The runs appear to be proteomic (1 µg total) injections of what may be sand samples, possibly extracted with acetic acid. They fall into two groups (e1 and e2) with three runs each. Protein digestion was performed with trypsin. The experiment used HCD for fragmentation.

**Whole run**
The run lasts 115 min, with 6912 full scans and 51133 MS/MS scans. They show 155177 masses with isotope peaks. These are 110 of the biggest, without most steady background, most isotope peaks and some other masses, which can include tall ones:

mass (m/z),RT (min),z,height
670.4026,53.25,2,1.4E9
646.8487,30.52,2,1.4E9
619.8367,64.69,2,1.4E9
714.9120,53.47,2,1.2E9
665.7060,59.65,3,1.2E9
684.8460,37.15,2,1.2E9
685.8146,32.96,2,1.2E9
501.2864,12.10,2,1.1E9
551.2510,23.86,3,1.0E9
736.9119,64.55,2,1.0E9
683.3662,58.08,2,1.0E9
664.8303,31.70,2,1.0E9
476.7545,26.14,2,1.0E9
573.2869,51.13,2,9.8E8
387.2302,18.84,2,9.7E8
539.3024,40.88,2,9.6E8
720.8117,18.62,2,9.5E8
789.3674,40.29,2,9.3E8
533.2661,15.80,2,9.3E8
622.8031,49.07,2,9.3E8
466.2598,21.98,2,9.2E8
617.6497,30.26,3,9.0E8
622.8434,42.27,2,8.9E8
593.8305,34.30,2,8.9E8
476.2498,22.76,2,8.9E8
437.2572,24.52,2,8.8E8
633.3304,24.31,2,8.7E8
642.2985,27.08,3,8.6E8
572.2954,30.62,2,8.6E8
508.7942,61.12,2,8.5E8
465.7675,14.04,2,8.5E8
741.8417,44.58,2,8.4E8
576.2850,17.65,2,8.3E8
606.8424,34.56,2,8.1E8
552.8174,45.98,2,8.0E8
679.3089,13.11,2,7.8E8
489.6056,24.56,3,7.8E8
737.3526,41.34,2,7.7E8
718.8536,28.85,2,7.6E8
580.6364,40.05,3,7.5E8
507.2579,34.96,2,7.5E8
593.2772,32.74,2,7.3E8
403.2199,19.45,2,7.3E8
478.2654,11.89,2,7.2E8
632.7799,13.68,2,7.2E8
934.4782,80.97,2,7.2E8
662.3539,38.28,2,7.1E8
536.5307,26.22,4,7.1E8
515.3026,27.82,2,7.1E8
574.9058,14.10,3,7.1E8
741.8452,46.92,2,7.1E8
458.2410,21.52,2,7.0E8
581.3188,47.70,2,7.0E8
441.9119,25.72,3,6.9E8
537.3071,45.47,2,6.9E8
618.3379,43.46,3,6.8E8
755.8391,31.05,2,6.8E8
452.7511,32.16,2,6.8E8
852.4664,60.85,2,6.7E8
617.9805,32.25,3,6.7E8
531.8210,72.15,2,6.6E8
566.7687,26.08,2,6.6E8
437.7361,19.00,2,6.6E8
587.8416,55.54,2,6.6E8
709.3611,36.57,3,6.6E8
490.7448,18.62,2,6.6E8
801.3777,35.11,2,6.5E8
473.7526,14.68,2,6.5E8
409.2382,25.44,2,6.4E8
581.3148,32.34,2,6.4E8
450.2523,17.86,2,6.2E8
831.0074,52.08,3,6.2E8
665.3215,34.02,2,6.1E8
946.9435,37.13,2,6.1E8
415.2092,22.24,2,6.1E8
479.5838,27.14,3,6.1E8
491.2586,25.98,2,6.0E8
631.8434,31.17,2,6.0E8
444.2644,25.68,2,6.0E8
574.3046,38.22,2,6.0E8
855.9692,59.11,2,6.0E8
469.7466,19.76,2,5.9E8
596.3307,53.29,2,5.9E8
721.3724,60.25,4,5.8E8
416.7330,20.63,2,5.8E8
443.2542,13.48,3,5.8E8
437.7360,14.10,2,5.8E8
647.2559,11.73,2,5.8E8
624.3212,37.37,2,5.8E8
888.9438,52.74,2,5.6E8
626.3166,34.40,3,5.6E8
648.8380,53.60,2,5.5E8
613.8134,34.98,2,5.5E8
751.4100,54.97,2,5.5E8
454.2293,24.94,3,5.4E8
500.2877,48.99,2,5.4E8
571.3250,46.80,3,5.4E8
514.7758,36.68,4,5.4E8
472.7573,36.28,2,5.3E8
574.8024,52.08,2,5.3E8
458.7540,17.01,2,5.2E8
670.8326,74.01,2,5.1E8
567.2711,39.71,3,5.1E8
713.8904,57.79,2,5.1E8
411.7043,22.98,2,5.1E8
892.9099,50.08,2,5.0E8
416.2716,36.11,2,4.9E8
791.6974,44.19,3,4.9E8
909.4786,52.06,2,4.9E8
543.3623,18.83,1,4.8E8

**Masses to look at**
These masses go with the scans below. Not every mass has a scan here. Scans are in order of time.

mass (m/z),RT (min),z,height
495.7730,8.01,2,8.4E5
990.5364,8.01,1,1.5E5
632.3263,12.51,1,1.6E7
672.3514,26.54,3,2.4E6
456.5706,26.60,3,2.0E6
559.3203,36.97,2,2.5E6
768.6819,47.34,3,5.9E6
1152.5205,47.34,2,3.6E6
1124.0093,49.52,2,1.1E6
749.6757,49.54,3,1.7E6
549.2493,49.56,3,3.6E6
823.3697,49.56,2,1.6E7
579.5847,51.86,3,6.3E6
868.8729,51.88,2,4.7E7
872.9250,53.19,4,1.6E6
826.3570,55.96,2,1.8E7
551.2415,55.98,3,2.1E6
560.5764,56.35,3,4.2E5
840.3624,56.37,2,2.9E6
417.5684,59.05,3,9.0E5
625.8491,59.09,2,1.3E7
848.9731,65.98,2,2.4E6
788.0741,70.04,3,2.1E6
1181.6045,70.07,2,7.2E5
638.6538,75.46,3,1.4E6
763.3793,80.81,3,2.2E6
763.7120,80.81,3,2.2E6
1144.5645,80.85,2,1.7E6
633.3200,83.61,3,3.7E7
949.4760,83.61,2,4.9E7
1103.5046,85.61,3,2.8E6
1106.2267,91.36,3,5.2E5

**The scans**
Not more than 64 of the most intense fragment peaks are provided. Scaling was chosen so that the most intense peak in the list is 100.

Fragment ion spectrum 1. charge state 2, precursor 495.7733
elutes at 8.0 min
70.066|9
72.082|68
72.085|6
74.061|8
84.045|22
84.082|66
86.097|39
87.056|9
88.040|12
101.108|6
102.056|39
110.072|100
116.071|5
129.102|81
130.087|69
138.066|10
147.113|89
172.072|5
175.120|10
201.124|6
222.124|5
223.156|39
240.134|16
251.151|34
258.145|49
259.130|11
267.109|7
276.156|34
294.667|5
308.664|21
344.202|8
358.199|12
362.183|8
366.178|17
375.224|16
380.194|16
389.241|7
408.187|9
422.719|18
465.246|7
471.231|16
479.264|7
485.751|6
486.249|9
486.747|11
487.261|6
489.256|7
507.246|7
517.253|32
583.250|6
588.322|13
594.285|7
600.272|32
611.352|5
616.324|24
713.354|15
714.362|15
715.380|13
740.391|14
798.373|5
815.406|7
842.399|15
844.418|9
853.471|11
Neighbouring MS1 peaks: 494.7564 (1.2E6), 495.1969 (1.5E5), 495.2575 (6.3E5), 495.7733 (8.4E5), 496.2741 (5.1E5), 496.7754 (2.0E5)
Labelled peaks:
72.082  immonium V
84.045  immonium E-H2O
84.082  immonium K-NH3
86.097  immonium L/I
101.108  immonium K
102.056  immonium E
110.072  immonium H
129.102  y1-H2O
130.087  y1-NH3
147.113  y1
223.156  a2
251.151  b2
258.145  y2-H2O
259.130  b4 2+
267.109  int(EH)
276.156  y2
308.664  b5 2+
358.199  b6 2+
362.183  b3-H2O
366.178  int(EHV)
375.224  y3
380.194  b3
422.719  b7 2+
465.246  int(EHVV)
479.264  int(LEHV)
487.261  parent-NH3 2+
489.256  a4
517.253  b4
588.322  a5
611.352  y5
616.324  b5
740.391  y6
853.471  y7
What it could be:
1) HLEHVVEK - almost certain, 99%

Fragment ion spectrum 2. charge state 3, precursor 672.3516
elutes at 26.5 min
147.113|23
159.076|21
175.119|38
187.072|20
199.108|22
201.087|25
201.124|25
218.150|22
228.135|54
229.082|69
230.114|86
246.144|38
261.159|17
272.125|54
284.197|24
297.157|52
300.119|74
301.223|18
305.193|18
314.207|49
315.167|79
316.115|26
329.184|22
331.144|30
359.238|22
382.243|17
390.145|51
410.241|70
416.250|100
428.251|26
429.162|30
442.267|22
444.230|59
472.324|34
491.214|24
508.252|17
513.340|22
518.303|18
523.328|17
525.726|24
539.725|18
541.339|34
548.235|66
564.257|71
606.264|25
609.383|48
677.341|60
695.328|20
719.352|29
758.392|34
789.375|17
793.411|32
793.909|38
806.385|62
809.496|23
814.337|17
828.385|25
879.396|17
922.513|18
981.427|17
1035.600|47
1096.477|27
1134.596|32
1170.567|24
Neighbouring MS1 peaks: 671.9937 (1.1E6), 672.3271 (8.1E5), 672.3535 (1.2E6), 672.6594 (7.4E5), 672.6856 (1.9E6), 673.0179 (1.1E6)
Labelled peaks:
175.119  y1
305.193  y5 2+
359.238  y3
472.324  y4
508.252  b4
518.303  y9 2+
609.383  y5
695.328  b12-NH3 2+
809.496  y7
879.396  b7
1035.600  y9
What it could be:
1) IQEHEQNTPETVHLIAR - highly likely, 90%

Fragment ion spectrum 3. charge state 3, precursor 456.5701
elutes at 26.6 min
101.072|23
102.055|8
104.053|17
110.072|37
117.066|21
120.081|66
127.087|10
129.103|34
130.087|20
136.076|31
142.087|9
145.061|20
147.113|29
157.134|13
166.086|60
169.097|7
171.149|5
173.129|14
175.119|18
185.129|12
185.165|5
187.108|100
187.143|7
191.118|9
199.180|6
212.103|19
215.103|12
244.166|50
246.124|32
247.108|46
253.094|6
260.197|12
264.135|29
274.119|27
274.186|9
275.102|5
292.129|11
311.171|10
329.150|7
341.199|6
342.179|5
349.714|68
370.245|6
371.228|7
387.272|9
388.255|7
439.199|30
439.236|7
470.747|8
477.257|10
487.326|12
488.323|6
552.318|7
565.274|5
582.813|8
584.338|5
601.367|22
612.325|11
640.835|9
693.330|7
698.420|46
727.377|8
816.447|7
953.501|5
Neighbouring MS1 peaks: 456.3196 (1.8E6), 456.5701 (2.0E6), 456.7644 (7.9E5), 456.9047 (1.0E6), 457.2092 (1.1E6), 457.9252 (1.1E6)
Labelled peaks:
101.072  immonium Q
102.055  immonium E
110.072  immonium H
117.066  a2
129.103  y1-H2O
130.087  y1-NH3
145.061  b2
147.113  y1
260.197  y2
370.245  y3-H2O
371.228  y3-NH3
388.255  y3
477.257  y8 2+
612.325  y12 2+
640.835  y13 2+
816.447  y7
953.501  y8
What it could be:
1) SGGGGVHDELAQLK - almost certain, 99%

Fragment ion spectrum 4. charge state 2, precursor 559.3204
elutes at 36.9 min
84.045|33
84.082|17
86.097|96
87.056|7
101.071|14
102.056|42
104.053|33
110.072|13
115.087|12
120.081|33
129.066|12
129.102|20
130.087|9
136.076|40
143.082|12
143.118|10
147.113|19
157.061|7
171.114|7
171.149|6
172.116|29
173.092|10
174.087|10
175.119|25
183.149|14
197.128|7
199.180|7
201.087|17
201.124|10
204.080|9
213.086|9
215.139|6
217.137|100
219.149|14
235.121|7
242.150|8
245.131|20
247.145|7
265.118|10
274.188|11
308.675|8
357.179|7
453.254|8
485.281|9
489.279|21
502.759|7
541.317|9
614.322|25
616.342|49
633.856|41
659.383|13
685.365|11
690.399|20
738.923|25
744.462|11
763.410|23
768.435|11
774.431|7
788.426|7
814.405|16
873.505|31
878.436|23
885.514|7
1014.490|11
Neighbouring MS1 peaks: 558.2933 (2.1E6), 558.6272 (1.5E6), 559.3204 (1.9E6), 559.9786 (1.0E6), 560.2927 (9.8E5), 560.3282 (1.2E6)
Labelled peaks:
84.045  immonium E-H2O
84.082  immonium K-NH3
86.097  immonium L/I
101.071  immonium Q
102.056  immonium E
104.053  immonium M
129.102  y1-H2O
130.087  y1-NH3
147.113  y1
217.137  a2
245.131  b2
485.281  y9-NH3 2+
744.462  y7
873.505  y8
What it could be:
1) MIEAQTALLK - highly likely, 90%

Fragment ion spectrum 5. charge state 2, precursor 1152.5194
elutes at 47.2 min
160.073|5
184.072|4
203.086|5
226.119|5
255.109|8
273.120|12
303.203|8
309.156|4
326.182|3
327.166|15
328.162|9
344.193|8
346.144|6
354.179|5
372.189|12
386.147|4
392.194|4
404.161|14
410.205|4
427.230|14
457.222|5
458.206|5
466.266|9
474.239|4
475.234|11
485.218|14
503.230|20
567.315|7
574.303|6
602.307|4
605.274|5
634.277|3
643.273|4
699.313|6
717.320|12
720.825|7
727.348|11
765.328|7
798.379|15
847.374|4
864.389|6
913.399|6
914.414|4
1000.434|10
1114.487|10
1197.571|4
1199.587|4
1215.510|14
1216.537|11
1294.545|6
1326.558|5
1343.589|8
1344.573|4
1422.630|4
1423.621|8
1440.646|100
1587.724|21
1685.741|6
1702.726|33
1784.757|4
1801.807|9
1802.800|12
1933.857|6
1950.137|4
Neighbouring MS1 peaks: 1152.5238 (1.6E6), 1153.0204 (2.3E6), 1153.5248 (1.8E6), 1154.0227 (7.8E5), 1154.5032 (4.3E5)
Labelled peaks:
203.086  int(AM)
226.119  int(PQ)
273.120  int(GGSA)
303.203  y3
309.156  int(PQT-H2O)
327.166  int(PQT)
344.193  a5
346.144  int(MVD)
354.179  b5-H2O
372.189  b5
466.266  y4
475.234  a6
485.218  b6-H2O
503.230  b6
567.315  y5
574.303  a7
602.307  b7
643.273  int(PQTNSD)
699.313  b8-H2O
717.320  b8
720.825  y13 2+
727.348  y6
798.379  y7
864.389  b9
913.399  y8
1000.434  y9
1114.487  y10
1215.510  y11
1326.558  y12-NH3
1343.589  y12
1422.630  y13-H2O
1423.621  y13-NH3
1440.646  y13
1587.724  y14
1685.741  y15-NH3
1702.726  y15
1784.757  y16-NH3
1801.807  y16
1802.800  y16 isotope
What it could be:
1) VGGSAMVDFPQTNSDAC[+57.0215]TYGVK - almost certain, 99%

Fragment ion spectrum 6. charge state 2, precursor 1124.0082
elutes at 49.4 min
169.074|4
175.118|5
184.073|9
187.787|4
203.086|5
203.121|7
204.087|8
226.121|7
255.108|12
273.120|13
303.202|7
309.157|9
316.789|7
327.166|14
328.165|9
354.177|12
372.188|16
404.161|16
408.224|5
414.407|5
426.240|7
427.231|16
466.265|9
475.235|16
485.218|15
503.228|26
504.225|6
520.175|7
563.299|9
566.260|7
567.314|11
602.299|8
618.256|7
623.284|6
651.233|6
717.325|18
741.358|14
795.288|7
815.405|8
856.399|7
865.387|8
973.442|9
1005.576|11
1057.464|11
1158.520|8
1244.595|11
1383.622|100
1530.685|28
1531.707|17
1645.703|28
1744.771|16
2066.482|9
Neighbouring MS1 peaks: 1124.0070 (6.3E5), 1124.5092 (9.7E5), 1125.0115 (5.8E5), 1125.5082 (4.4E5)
Against scan 5, this peptide measures about 57.02 Da lighter. Shared peaks include that scan's b5, b6, b7, b8, y3, y4 and y5. Shifted by that mass: scan 5's y7 to 741.358, y10 to 1057.464, y13 to 1383.622, y14 to 1530.685, y15 to 1645.703.
Labelled peaks:
203.086  int(AM)
273.120  int(GGSA)
303.202  y3
309.157  int(PQT-H2O)
327.166  int(PQT)
354.177  b5-H2O
372.188  b5
466.265  y4
475.235  a6
485.218  b6-H2O
503.228  b6
567.314  y5
602.299  b7
717.325  b8
741.358  y7
856.399  y8
1057.464  y10
1158.520  y11
1383.622  y13
1530.685  y14
1645.703  y15
1744.771  y16
What it could be:
1) VGGSAMVDFPQTNSDACTYGVK - almost certain, 99%

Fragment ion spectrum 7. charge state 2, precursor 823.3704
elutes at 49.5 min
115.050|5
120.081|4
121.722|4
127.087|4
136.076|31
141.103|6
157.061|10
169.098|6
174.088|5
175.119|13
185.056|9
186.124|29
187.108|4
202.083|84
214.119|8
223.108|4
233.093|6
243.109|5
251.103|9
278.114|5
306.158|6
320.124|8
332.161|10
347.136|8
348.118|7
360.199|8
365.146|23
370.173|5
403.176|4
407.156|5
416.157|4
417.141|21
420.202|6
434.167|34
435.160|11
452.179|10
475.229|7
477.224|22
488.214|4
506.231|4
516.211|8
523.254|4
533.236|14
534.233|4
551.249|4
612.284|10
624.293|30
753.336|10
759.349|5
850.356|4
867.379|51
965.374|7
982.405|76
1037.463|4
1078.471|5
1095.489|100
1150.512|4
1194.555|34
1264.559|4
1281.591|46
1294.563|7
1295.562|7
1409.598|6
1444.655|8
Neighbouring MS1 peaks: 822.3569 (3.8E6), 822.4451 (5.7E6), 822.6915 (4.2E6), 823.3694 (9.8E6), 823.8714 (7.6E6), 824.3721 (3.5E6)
Labelled peaks:
120.081  immonium F
136.076  immonium Y
169.098  int(SV-H2O)
174.088  a2
175.119  y1
185.056  b2-NH3
187.108  int(SV)
202.083  b2
223.108  int(YS-CO)
233.093  int(YS-H2O)
251.103  int(YS)
278.114  int(NY)
306.158  y2
347.136  b3-H2O
348.118  b3-NH3
365.146  b3
403.176  y3-NH3
420.202  y3
434.167  b4-H2O
452.179  b4
477.224  y4
523.254  a5
533.236  b5-H2O
551.249  b5
624.293  y5
753.336  y6
850.356  y7-NH3
867.379  y7
965.374  y8-NH3
982.405  y8
1078.471  y9-NH3
1095.489  y9
1194.555  y10
1264.559  y11-NH3
1281.591  y11
1444.655  y12
What it could be:
1) SNYSVIDNEFGNMR - almost certain, 99%

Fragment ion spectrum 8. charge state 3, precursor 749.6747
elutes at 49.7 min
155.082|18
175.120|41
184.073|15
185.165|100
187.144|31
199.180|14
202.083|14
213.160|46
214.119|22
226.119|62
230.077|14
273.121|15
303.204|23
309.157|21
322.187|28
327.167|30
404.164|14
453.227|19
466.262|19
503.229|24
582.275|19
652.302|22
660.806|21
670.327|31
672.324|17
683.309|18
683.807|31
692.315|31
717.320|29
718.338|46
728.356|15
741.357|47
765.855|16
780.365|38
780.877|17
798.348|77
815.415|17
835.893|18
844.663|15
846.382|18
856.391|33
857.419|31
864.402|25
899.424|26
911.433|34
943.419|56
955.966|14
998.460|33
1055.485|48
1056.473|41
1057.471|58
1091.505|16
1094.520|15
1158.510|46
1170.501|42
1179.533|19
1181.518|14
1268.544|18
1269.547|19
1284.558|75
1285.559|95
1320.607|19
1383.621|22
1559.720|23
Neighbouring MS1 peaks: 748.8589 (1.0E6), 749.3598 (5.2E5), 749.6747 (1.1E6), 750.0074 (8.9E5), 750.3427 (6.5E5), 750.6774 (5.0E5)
The same neutral mass as scan 6, in a different charge state and at about the same time. Shared peaks include that scan's b8, y3, y4, y7, y8, y10, y11 and y13.
Labelled peaks:
184.073  int(GGS-H2O)
202.083  int(GGS)
214.119  b3
273.121  int(GGSA)
303.204  y3
309.157  int(PQT-H2O)
327.167  int(PQT)
466.262  y4
503.229  b6
652.302  y6-H2O
670.327  y6
683.309  y13-H2O 2+
683.807  y13-NH3 2+
692.315  y13 2+
717.320  b8
741.357  y7
765.855  y14 2+
846.382  b9-H2O
856.391  y8
864.402  b9
943.419  y9
1057.471  y10
1158.510  y11
1268.544  y12-H2O
1269.547  y12-NH3
1383.621  y13
What it could be:
1) VGGSAMVDFPQTNSDACTYGVK - almost certain, 99%

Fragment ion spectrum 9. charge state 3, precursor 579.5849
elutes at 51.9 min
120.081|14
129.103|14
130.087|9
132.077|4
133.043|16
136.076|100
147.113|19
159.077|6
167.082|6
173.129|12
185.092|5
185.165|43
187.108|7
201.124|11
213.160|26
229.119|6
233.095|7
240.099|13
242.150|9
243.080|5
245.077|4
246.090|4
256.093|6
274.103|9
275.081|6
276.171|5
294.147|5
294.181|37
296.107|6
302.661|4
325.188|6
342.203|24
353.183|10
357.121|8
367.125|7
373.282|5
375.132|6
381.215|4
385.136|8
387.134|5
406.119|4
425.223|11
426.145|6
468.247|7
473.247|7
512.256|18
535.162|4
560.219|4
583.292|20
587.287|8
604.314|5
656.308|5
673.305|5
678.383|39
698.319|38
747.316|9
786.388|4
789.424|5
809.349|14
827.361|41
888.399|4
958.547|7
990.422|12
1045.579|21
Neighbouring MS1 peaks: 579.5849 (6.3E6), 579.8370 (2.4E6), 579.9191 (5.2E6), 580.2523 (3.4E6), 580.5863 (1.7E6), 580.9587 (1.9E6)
Labelled peaks:
120.081  immonium F
129.103  y1-H2O
130.087  y1-NH3
133.043  immonium C(cam)
136.076  immonium Y
147.113  y1
159.077  int(AS)
185.165  a2
201.124  int(VE-CO)
213.160  b2
229.119  int(VE)
245.077  int(ED)
246.090  int(MN)
256.093  int(DAS-H2O)
274.103  int(DAS)
275.081  int(NC[+57.0215])
276.171  y2-H2O
294.181  y2
342.203  b3
357.121  int(EMN-H2O)
375.132  int(EMN)
406.119  int(MNC[+57.0215])
425.223  y3
473.247  b4
512.256  y4
535.162  int(EMNC[+57.0215])
583.292  y5
587.287  b5
698.319  y6
747.316  b6
809.349  y7-H2O
827.361  y7
990.422  y8
What it could be:
1) LVEMNC[+57.0215]YEDASMFK - almost certain, 99%

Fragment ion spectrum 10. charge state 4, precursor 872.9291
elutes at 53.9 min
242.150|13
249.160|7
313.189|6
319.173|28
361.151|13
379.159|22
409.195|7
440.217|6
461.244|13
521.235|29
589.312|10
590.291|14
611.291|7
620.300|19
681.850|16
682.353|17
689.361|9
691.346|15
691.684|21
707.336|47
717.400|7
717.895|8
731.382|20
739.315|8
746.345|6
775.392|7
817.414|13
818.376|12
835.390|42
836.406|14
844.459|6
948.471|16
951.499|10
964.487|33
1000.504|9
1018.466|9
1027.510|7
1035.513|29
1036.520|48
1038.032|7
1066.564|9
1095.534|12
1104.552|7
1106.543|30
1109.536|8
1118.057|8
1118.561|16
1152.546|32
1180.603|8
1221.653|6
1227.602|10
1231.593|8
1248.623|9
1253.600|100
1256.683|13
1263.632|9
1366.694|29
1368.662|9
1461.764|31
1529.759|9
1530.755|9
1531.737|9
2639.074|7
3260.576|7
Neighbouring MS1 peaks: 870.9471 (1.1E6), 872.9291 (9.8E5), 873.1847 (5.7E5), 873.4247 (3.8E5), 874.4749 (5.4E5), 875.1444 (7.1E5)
Labelled peaks:
242.150  b2
313.189  b3
319.173  y3
409.195  y8-H2O 2+
440.217  int(PLND)
521.235  y5
589.312  b10 2+
620.300  y6
681.850  b12 2+
682.353  b12 2+ isotope
691.684  b19 3+
707.336  y7
731.382  b13 2+
818.376  y8-NH3
835.390  y8
948.471  y9
1018.466  y10-NH3
1035.513  y10
1106.543  y11
1109.536  b20-H2O 2+
1118.561  b20 2+
1227.602  b22 2+
1253.600  y12
1461.764  b13
What it could be:
1) IQAVYHVTQHANVPLNDN[+0.9840]GYFASLQSVSDGSR - more likely than not, 65%
2) IQAVYHVTQHANVPLN[+0.9840]DNGYFASLQSVSDGSR - less likely, 15%
3) IQAVYHVTQHANVPLNDNGYFASLQSVSDGSR as its M+1 isotope - less likely, 10%

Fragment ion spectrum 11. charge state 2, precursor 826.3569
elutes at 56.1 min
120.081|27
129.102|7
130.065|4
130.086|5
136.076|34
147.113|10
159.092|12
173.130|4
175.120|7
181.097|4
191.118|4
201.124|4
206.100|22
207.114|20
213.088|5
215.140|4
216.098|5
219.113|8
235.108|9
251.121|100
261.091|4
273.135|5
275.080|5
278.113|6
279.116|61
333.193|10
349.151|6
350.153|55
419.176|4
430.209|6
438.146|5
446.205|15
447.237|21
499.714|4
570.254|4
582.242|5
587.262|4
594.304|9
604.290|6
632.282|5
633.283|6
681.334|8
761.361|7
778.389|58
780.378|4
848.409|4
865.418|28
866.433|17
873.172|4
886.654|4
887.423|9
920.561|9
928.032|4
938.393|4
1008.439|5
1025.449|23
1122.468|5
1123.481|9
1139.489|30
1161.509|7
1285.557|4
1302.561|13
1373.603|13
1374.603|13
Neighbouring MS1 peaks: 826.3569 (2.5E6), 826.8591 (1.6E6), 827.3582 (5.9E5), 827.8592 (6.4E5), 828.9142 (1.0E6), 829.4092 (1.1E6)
Labelled peaks:
120.081  immonium F
129.102  y1-H2O
130.086  y1-NH3
136.076  immonium Y
147.113  y1
159.092  immonium W
191.118  int(FA-CO)
207.114  int(AY-CO)
219.113  int(FA)
235.108  int(AY)
251.121  a2
275.080  int(NC[+57.0215])
278.113  int(YN)
279.116  b2
333.193  y2
349.151  int(AYN)
350.153  b3
430.209  y3-NH3
438.146  int(YNC[+57.0215])
446.205  int(PSFN)
447.237  y3
570.254  y9 2+
594.304  y4
632.282  int(PSFNW)
681.334  y5
761.361  y6-NH3
778.389  y6
865.418  y7
1008.439  y8-NH3
1025.449  y8
1122.468  y9-NH3
1139.489  y9
1302.561  y10
1373.603  y11
1374.603  y11 isotope
What it could be:
1) MFAYNC[+57.0215]SPSFNWK - almost certain, 99%

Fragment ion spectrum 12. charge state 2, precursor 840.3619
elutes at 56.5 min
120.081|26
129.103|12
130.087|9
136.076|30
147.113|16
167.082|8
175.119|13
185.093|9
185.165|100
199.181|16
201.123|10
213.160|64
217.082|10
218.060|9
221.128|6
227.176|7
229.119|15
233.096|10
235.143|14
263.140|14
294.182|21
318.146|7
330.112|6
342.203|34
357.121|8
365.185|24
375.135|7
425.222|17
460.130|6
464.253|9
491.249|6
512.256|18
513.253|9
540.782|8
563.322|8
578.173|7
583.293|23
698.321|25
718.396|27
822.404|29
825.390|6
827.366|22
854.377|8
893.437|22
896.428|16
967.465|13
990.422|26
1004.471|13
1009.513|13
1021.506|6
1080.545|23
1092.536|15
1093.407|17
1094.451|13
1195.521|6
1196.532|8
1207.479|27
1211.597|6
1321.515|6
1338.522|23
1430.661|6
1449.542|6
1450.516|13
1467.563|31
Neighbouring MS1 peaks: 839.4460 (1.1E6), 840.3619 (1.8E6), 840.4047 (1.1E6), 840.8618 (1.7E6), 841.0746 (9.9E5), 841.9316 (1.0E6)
Against scan 9, the neutral mass is about 57.02 Da lighter. Shared peaks include that scan's y1, y2, y3, y4, y5, y6, y7 and y8.
Labelled peaks:
120.081  immonium F
129.103  y1-H2O
130.087  y1-NH3
136.076  immonium Y
147.113  y1
185.165  a2
201.123  int(VE-CO)
213.160  b2
218.060  int(NC)
229.119  int(VE)
294.182  y2
342.203  b3
357.121  int(EMN-H2O)
375.135  int(EMN)
425.222  y3
512.256  y4
583.293  y5
698.321  y6
827.366  y7
990.422  y8
1207.479  y10
1338.522  y11
1449.542  y12-H2O
1467.563  y12
What it could be:
1) LVEMNCYEDASMFK - almost certain, 99%

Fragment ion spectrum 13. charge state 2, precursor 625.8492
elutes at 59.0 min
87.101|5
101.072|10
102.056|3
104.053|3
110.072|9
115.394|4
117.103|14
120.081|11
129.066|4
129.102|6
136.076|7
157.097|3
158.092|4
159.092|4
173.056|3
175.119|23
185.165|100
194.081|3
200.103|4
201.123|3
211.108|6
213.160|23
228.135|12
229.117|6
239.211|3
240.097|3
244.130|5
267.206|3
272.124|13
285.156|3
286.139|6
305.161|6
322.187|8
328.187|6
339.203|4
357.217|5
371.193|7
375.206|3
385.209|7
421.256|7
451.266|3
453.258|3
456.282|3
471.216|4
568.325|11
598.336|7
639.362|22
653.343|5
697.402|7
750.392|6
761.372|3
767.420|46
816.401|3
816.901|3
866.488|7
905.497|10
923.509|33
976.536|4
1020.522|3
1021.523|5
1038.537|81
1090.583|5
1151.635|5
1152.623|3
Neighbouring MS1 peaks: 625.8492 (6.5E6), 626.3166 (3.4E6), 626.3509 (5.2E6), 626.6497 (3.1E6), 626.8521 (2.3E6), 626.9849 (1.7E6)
Labelled peaks:
101.072  immonium Q
120.081  immonium F
129.102  int(GV-CO)
157.097  int(GV)
158.092  y1-NH3
173.056  int(DG)
175.119  y1
185.165  a2
200.103  int(QA)
201.123  int(ID-CO)
213.160  b2
229.117  int(ID)
272.124  int(DGV)
285.156  int(GVQ)
286.139  int(IDG)
305.161  y2-NH3
322.187  y2
328.187  b3
385.209  b4
421.256  y3
568.325  y4
639.362  y5
750.392  y6-NH3
767.420  y6
866.488  y7
923.509  y8
1020.522  y9-H2O
1038.537  y9
What it could be:
1) VIDGVQAFVFR - almost certain, 99%
Likely also present: VQQTDSQNAHAVFYLR, 3+, precursor 626.31. Ions: b2 228.135, y3 451.266, y4 598.336, y5 697.402, y7 905.497, y8 976.536, y9 1090.583

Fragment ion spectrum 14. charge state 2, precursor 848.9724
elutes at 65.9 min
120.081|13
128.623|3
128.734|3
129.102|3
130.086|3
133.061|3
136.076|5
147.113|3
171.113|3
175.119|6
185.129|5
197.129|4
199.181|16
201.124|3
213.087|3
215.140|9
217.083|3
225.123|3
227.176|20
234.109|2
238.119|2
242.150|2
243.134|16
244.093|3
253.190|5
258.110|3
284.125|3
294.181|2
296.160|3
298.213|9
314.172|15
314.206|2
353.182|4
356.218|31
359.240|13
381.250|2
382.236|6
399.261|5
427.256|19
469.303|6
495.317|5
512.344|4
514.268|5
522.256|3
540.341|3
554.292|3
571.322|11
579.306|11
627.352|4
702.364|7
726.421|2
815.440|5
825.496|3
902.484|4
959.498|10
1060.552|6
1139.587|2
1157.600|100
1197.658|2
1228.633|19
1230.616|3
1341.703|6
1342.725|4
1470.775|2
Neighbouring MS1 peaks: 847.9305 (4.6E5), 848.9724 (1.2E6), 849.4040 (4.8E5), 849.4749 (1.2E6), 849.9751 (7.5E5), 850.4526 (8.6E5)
Labelled peaks:
175.119  y1
185.129  int(LA)
199.181  a2
201.124  int(SI)
213.087  int(PD)
215.140  int(LE-CO)
225.123  int(LE-H2O)
227.176  b2
243.134  int(LE)
284.125  int(PDA)
296.160  int(ELA-H2O)
314.172  int(ELA)
356.218  b3
359.240  y3
427.256  int(LELA)
469.303  b4
512.344  a5
522.256  y10-NH3 2+
540.341  b5
554.292  y5-NH3
571.322  y5
579.306  y11 2+
702.364  y6
815.440  y7
902.484  y8
959.498  y9
1060.552  y10
1139.587  y11-H2O
1157.600  y11
1228.633  y12
1341.703  y13
1470.775  y14
What it could be:
1) LLELAPTGSIMPDALR - almost certain, 99%

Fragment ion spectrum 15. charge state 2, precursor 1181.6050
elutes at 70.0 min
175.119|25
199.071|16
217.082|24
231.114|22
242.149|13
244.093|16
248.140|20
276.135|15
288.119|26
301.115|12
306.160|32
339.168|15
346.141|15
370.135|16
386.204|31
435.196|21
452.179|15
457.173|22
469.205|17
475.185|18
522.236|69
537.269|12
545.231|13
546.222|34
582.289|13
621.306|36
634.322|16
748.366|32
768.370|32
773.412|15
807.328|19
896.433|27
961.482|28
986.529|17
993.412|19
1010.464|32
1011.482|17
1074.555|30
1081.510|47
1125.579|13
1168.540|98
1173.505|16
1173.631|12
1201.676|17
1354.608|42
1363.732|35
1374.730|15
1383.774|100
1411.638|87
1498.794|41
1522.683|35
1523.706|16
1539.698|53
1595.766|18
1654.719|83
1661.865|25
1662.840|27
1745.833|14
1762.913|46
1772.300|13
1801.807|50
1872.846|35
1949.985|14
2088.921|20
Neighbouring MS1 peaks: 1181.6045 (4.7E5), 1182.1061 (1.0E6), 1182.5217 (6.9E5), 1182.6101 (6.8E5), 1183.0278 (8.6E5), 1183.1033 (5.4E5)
Labelled peaks:
244.093  b3
301.115  b4
582.289  b7-H2O
634.322  y5
748.366  y6
961.482  y8
1074.555  y9
1173.631  y10
1383.774  y12
1498.794  y13
1661.865  y14
1762.913  y15
What it could be:
1) GEGGISVTYDPIVLNVNNMELK - almost certain, 99%
Likely also present: QFSEAFDQGWSANQFVSEMR, 2+, precursor 1182.52. Ions: y1 175.119, b2 276.135, y2 306.160, y4 522.236, y5 621.306, y6 768.370, y7 896.433, y9 1081.510, y10 1168.540, y12 1411.638, y13 1539.698, y15 1801.807, y16 1872.846, y18 2088.921

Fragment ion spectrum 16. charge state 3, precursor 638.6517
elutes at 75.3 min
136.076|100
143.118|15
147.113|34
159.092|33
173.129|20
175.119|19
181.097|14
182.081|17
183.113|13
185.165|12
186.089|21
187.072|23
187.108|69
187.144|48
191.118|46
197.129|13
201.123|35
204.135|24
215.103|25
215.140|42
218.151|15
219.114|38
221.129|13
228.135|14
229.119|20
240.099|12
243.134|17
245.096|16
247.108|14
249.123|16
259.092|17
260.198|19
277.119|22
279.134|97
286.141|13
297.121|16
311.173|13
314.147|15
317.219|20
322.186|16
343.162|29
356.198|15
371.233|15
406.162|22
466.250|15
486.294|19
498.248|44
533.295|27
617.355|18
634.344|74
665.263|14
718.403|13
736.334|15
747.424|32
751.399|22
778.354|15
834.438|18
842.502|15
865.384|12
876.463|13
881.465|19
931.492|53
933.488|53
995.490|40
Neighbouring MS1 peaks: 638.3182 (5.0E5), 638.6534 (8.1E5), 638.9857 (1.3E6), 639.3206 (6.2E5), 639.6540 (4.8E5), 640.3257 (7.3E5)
Labelled peaks:
136.076  immonium Y
147.113  y1
159.092  immonium W
187.144  a2
197.129  b2-H2O
201.123  y2-NH3
215.140  b2
218.151  y2
406.162  int(FEE)
466.250  y8-CH4SO 2+
498.248  y8 2+
665.263  int(PM[+15.9949]YEQ)
751.399  y6
834.438  y7-CH4SO
931.492  y8-CH4SO
995.490  y8
What it could be:
1) LTFEEWLPM[+15.9949]YEQLAK - highly likely, 90%

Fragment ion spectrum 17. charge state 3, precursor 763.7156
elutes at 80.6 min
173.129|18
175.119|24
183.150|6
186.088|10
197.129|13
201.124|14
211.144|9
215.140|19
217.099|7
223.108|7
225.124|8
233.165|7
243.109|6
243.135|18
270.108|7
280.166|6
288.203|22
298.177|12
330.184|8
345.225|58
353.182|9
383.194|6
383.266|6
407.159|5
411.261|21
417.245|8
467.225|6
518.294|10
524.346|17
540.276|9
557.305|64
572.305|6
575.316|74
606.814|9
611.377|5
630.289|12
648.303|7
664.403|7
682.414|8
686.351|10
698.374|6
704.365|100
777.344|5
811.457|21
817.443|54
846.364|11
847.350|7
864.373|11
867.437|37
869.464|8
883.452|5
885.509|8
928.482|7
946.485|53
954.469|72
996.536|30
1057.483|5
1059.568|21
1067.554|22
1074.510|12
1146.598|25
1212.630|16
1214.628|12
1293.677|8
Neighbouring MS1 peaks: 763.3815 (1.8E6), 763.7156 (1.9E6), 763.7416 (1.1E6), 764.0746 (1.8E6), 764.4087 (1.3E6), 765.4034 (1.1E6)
Labelled peaks:
173.129  int(LS-CO)
175.119  y1
183.150  int(PL-CO)
201.124  int(LS)
211.144  int(PL)
215.140  a2
225.124  b2-H2O
243.109  int(QN)
243.135  b2
270.108  int(PDG)
280.166  int(SPL-H2O)
288.203  y2
298.177  int(SPL)
345.225  y3
353.182  b3-H2O
383.194  int(PDGI)
407.159  int(NYE)
467.225  b4-H2O
540.276  y5-NH3
557.305  y5
630.289  b5-H2O
648.303  b5
777.344  b6
846.364  b7-H2O
847.350  b7-NH3
864.373  b7
867.437  y7
954.469  y8
1057.483  b9-NH3
1067.554  y9
1074.510  b9
1214.628  y10
What it could be:
1) EIQNYESPLFLSYFPDGIR as its M+1 isotope - almost certain, 99%

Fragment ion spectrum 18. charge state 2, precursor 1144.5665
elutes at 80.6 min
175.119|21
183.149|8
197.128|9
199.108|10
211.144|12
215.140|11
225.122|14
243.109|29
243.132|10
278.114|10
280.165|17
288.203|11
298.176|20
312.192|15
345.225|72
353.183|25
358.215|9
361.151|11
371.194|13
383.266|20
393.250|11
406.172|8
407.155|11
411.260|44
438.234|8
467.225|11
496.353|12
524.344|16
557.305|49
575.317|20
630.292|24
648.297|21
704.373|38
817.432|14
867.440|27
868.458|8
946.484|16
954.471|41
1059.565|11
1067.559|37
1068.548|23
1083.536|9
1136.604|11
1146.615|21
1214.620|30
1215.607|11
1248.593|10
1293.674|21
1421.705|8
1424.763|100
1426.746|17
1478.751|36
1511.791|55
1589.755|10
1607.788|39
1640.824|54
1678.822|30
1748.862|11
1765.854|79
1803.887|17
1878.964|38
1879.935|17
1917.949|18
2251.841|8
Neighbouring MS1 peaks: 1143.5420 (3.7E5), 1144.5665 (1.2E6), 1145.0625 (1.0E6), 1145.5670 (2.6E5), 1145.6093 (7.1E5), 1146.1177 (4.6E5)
Labelled peaks:
175.119  y1
215.140  a2
225.122  b2-H2O
243.109  int(QN)
243.132  b2
278.114  int(NY)
280.165  int(SPL-H2O)
288.203  y2
298.176  int(SPL)
345.225  y3
353.183  b3-H2O
358.215  int(PLF)
371.194  b3
406.172  int(QNY)
407.155  int(NYE)
467.225  b4-H2O
557.305  y5
630.292  b5-H2O
648.297  b5
704.373  y6
867.440  y7
954.471  y8
1067.559  y9
1214.620  y10
1421.705  b12
1424.763  y12
1511.791  y13
1640.824  y14
1803.887  y15
1917.949  y16
What it could be:
1) EIQNYESPLFLSYFPDGIR - almost certain, 99%
Likely also present: IPTVISAEGQFSLELEGTELR, 2+, precursor 1145.11. Ions: b2 211.144, b3 312.192, b4 411.260, b5 524.344, y5 575.317, y8 946.484, y9 1059.565, y11 1293.674, y13 1478.751, y14 1607.788, y15 1678.822, y16 1765.854

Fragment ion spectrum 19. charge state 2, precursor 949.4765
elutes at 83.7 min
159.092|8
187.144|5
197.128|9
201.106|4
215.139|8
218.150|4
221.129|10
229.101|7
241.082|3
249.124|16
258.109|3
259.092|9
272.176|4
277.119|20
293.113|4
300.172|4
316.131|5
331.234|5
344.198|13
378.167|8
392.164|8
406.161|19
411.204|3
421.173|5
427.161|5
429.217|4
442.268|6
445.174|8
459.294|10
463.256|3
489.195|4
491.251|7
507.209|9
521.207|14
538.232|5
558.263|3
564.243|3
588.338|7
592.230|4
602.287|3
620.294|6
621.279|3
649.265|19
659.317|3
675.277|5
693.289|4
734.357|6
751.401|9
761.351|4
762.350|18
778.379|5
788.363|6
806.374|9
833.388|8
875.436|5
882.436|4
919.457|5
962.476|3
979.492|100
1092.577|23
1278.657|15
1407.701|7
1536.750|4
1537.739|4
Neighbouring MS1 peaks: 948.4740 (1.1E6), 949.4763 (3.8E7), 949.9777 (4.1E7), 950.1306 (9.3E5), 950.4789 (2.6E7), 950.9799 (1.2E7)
Relative to scan 16, this peptide measures about 15.99 Da lighter. Shared peaks include scan 16's b2, y2 and y6. Shifted by that mass: scan 16's y8 to 979.492.
Labelled peaks:
159.092  immonium W
187.144  a2
197.128  b2-H2O
201.106  int(PM-CO)
215.139  b2
218.150  y2
221.129  int(TF-CO)
229.101  int(PM)
241.082  int(EE-H2O)
249.124  int(TF)
258.109  int(EQ)
259.092  int(EE)
272.176  int(WL-CO)
277.119  int(FE)
293.113  int(YE)
300.172  int(WL)
316.131  int(EW)
331.234  y3
344.198  b3-H2O
378.167  int(TFE)
392.164  int(PMY)
406.161  int(FEE)
411.204  int(EWL-H2O)
421.173  int(YEQ)
427.161  int(EEW-H2O)
429.217  int(EWL)
442.268  y4-NH3
445.174  int(EEW)
459.294  y4
463.256  a4
491.251  b4
507.209  int(TFEE)
521.207  int(PMYE)
588.338  y5
602.287  b5-H2O
620.294  b5
649.265  int(PMYEQ)
751.401  y6
762.350  int(PMYEQL)
778.379  a6
788.363  b6-H2O
806.374  b6
882.436  y7
919.457  b7
979.492  y8
1092.577  y9
1278.657  y10
1407.701  y11
1536.750  y12
What it could be:
1) LTFEEWLPMYEQLAK - almost certain, 99%

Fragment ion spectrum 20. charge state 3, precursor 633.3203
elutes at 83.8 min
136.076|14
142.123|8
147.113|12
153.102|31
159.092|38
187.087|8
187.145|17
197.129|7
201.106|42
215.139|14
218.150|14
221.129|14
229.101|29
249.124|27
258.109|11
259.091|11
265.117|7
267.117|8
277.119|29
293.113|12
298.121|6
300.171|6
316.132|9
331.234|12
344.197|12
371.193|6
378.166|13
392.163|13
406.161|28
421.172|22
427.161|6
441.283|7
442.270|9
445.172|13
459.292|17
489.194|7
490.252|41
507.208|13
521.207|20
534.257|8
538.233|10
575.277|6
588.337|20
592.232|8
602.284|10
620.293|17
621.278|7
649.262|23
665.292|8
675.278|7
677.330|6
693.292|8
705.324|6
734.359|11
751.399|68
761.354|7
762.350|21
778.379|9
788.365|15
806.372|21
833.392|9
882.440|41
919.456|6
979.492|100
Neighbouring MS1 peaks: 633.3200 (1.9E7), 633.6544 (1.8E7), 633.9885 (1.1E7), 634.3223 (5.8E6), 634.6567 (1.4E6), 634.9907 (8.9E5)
Same neutral mass as scan 19, in a different charge state and at about the same time. Recurring here: that scan's b7, y2, y3, y4, y5, y6, y7 and y8.
Labelled peaks:
136.076  immonium Y
147.113  y1
159.092  immonium W
187.145  a2
197.129  b2-H2O
201.106  int(PM-CO)
215.139  b2
218.150  y2
221.129  int(TF-CO)
229.101  int(PM)
249.124  int(TF)
258.109  int(EQ)
259.091  int(EE)
265.117  int(YE-CO)
277.119  int(FE)
293.113  int(YE)
298.121  int(EW-H2O)
300.171  int(WL)
316.132  int(EW)
331.234  y3
344.197  b3-H2O
371.193  int(EQL)
378.166  int(TFE)
392.163  int(PMY)
406.161  int(FEE)
421.172  int(YEQ)
427.161  int(EEW-H2O)
441.283  y4-H2O
442.270  y4-NH3
445.172  int(EEW)
459.292  y4
490.252  y8 2+
507.208  int(TFEE)
521.207  int(PMYE)
534.257  int(YEQL)
588.337  y5
602.284  b5-H2O
620.293  b5
649.262  int(PMYEQ)
751.399  y6
762.350  int(PMYEQL)
778.379  a6
788.365  b6-H2O
806.372  b6
882.440  y7
919.456  b7
979.492  y8
What it could be:
1) LTFEEWLPMYEQLAK - almost certain, 99%

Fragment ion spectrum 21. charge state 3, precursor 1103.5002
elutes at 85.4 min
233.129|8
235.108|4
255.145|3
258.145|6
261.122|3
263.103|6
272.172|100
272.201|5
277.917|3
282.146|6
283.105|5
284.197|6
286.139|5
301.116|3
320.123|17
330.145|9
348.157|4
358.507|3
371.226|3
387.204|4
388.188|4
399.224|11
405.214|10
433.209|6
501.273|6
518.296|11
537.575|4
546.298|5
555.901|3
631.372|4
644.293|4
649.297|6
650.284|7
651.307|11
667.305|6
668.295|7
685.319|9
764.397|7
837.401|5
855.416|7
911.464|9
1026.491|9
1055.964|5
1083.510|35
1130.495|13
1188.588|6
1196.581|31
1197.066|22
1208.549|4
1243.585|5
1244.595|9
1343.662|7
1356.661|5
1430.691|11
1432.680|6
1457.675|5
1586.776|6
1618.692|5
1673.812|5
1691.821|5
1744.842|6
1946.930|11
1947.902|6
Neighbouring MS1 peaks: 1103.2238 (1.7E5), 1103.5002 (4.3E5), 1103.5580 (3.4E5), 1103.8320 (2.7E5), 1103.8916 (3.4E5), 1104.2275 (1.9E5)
Labelled peaks: nothing assigned
What it could be: no peptide assigned

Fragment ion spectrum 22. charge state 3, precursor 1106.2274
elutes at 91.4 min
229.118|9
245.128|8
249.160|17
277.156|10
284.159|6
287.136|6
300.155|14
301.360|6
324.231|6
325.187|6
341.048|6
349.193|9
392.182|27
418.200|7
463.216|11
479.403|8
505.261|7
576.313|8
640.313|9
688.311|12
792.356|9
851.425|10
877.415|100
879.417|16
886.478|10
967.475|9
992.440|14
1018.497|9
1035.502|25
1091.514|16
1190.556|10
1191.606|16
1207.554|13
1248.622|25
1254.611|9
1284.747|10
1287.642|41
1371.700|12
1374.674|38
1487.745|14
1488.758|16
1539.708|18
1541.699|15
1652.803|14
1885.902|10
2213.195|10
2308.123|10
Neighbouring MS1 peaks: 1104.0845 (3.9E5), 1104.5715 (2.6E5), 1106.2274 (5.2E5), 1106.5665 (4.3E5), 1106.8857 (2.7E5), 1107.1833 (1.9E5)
Labelled peaks:
229.118  int(LD)
245.128  int(PF)
249.160  a2
277.156  b2
284.159  int(SPV)
287.136  int(QSA)
300.155  int(DLA)
392.182  b3
463.216  int(PPMH)
505.261  b4
576.313  b5
877.415  y7
992.440  y8
1091.514  y9
1248.622  y22 2+
1287.642  y11
1374.674  y12
1487.745  y13
1488.758  y13 isotope
1652.803  b14-H2O
What it could be:
1) YLDLAPFPPMHFIQSAISPVVDPNENFTR as its M+1 isotope - highly likely, 90%

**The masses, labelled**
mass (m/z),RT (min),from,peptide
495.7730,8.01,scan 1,HLEHVVEK
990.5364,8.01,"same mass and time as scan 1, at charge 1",HLEHVVEK
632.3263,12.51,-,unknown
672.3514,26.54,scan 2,IQEHEQNTPETVHLIAR
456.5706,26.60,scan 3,SGGGGVHDELAQLK
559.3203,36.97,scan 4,MIEAQTALLK
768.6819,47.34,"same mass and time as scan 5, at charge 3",VGGSAMVDFPQTNSDAC[+57.0215]TYGVK
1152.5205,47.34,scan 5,VGGSAMVDFPQTNSDAC[+57.0215]TYGVK
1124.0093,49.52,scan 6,VGGSAMVDFPQTNSDACTYGVK
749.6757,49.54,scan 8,VGGSAMVDFPQTNSDACTYGVK
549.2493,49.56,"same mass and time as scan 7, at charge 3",SNYSVIDNEFGNMR
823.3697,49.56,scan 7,SNYSVIDNEFGNMR
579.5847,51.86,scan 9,LVEMNC[+57.0215]YEDASMFK
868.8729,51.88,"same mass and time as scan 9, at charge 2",LVEMNC[+57.0215]YEDASMFK
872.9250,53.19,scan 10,IQAVYHVTQHANVPLNDN[+0.9840]GYFASLQSVSDGSR (modification uncertain)
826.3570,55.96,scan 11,MFAYNC[+57.0215]SPSFNWK
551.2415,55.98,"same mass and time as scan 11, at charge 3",MFAYNC[+57.0215]SPSFNWK
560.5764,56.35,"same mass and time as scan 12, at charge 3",LVEMNCYEDASMFK
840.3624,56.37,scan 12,LVEMNCYEDASMFK
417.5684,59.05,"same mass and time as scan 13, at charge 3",VIDGVQAFVFR
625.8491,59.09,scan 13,VIDGVQAFVFR
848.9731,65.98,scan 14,LLELAPTGSIMPDALR
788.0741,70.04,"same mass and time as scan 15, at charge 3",GEGGISVTYDPIVLNVNNMELK
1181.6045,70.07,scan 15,GEGGISVTYDPIVLNVNNMELK
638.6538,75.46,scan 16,LTFEEWLPM[+15.9949]YEQLAK
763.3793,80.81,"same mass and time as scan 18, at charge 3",EIQNYESPLFLSYFPDGIR
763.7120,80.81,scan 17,EIQNYESPLFLSYFPDGIR as its M+1 isotope
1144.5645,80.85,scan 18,EIQNYESPLFLSYFPDGIR
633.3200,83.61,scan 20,LTFEEWLPMYEQLAK
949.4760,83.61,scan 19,LTFEEWLPMYEQLAK
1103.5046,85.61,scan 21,unknown
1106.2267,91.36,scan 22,YLDLAPFPPMHFIQSAISPVVDPNENFTR as its M+1 isotope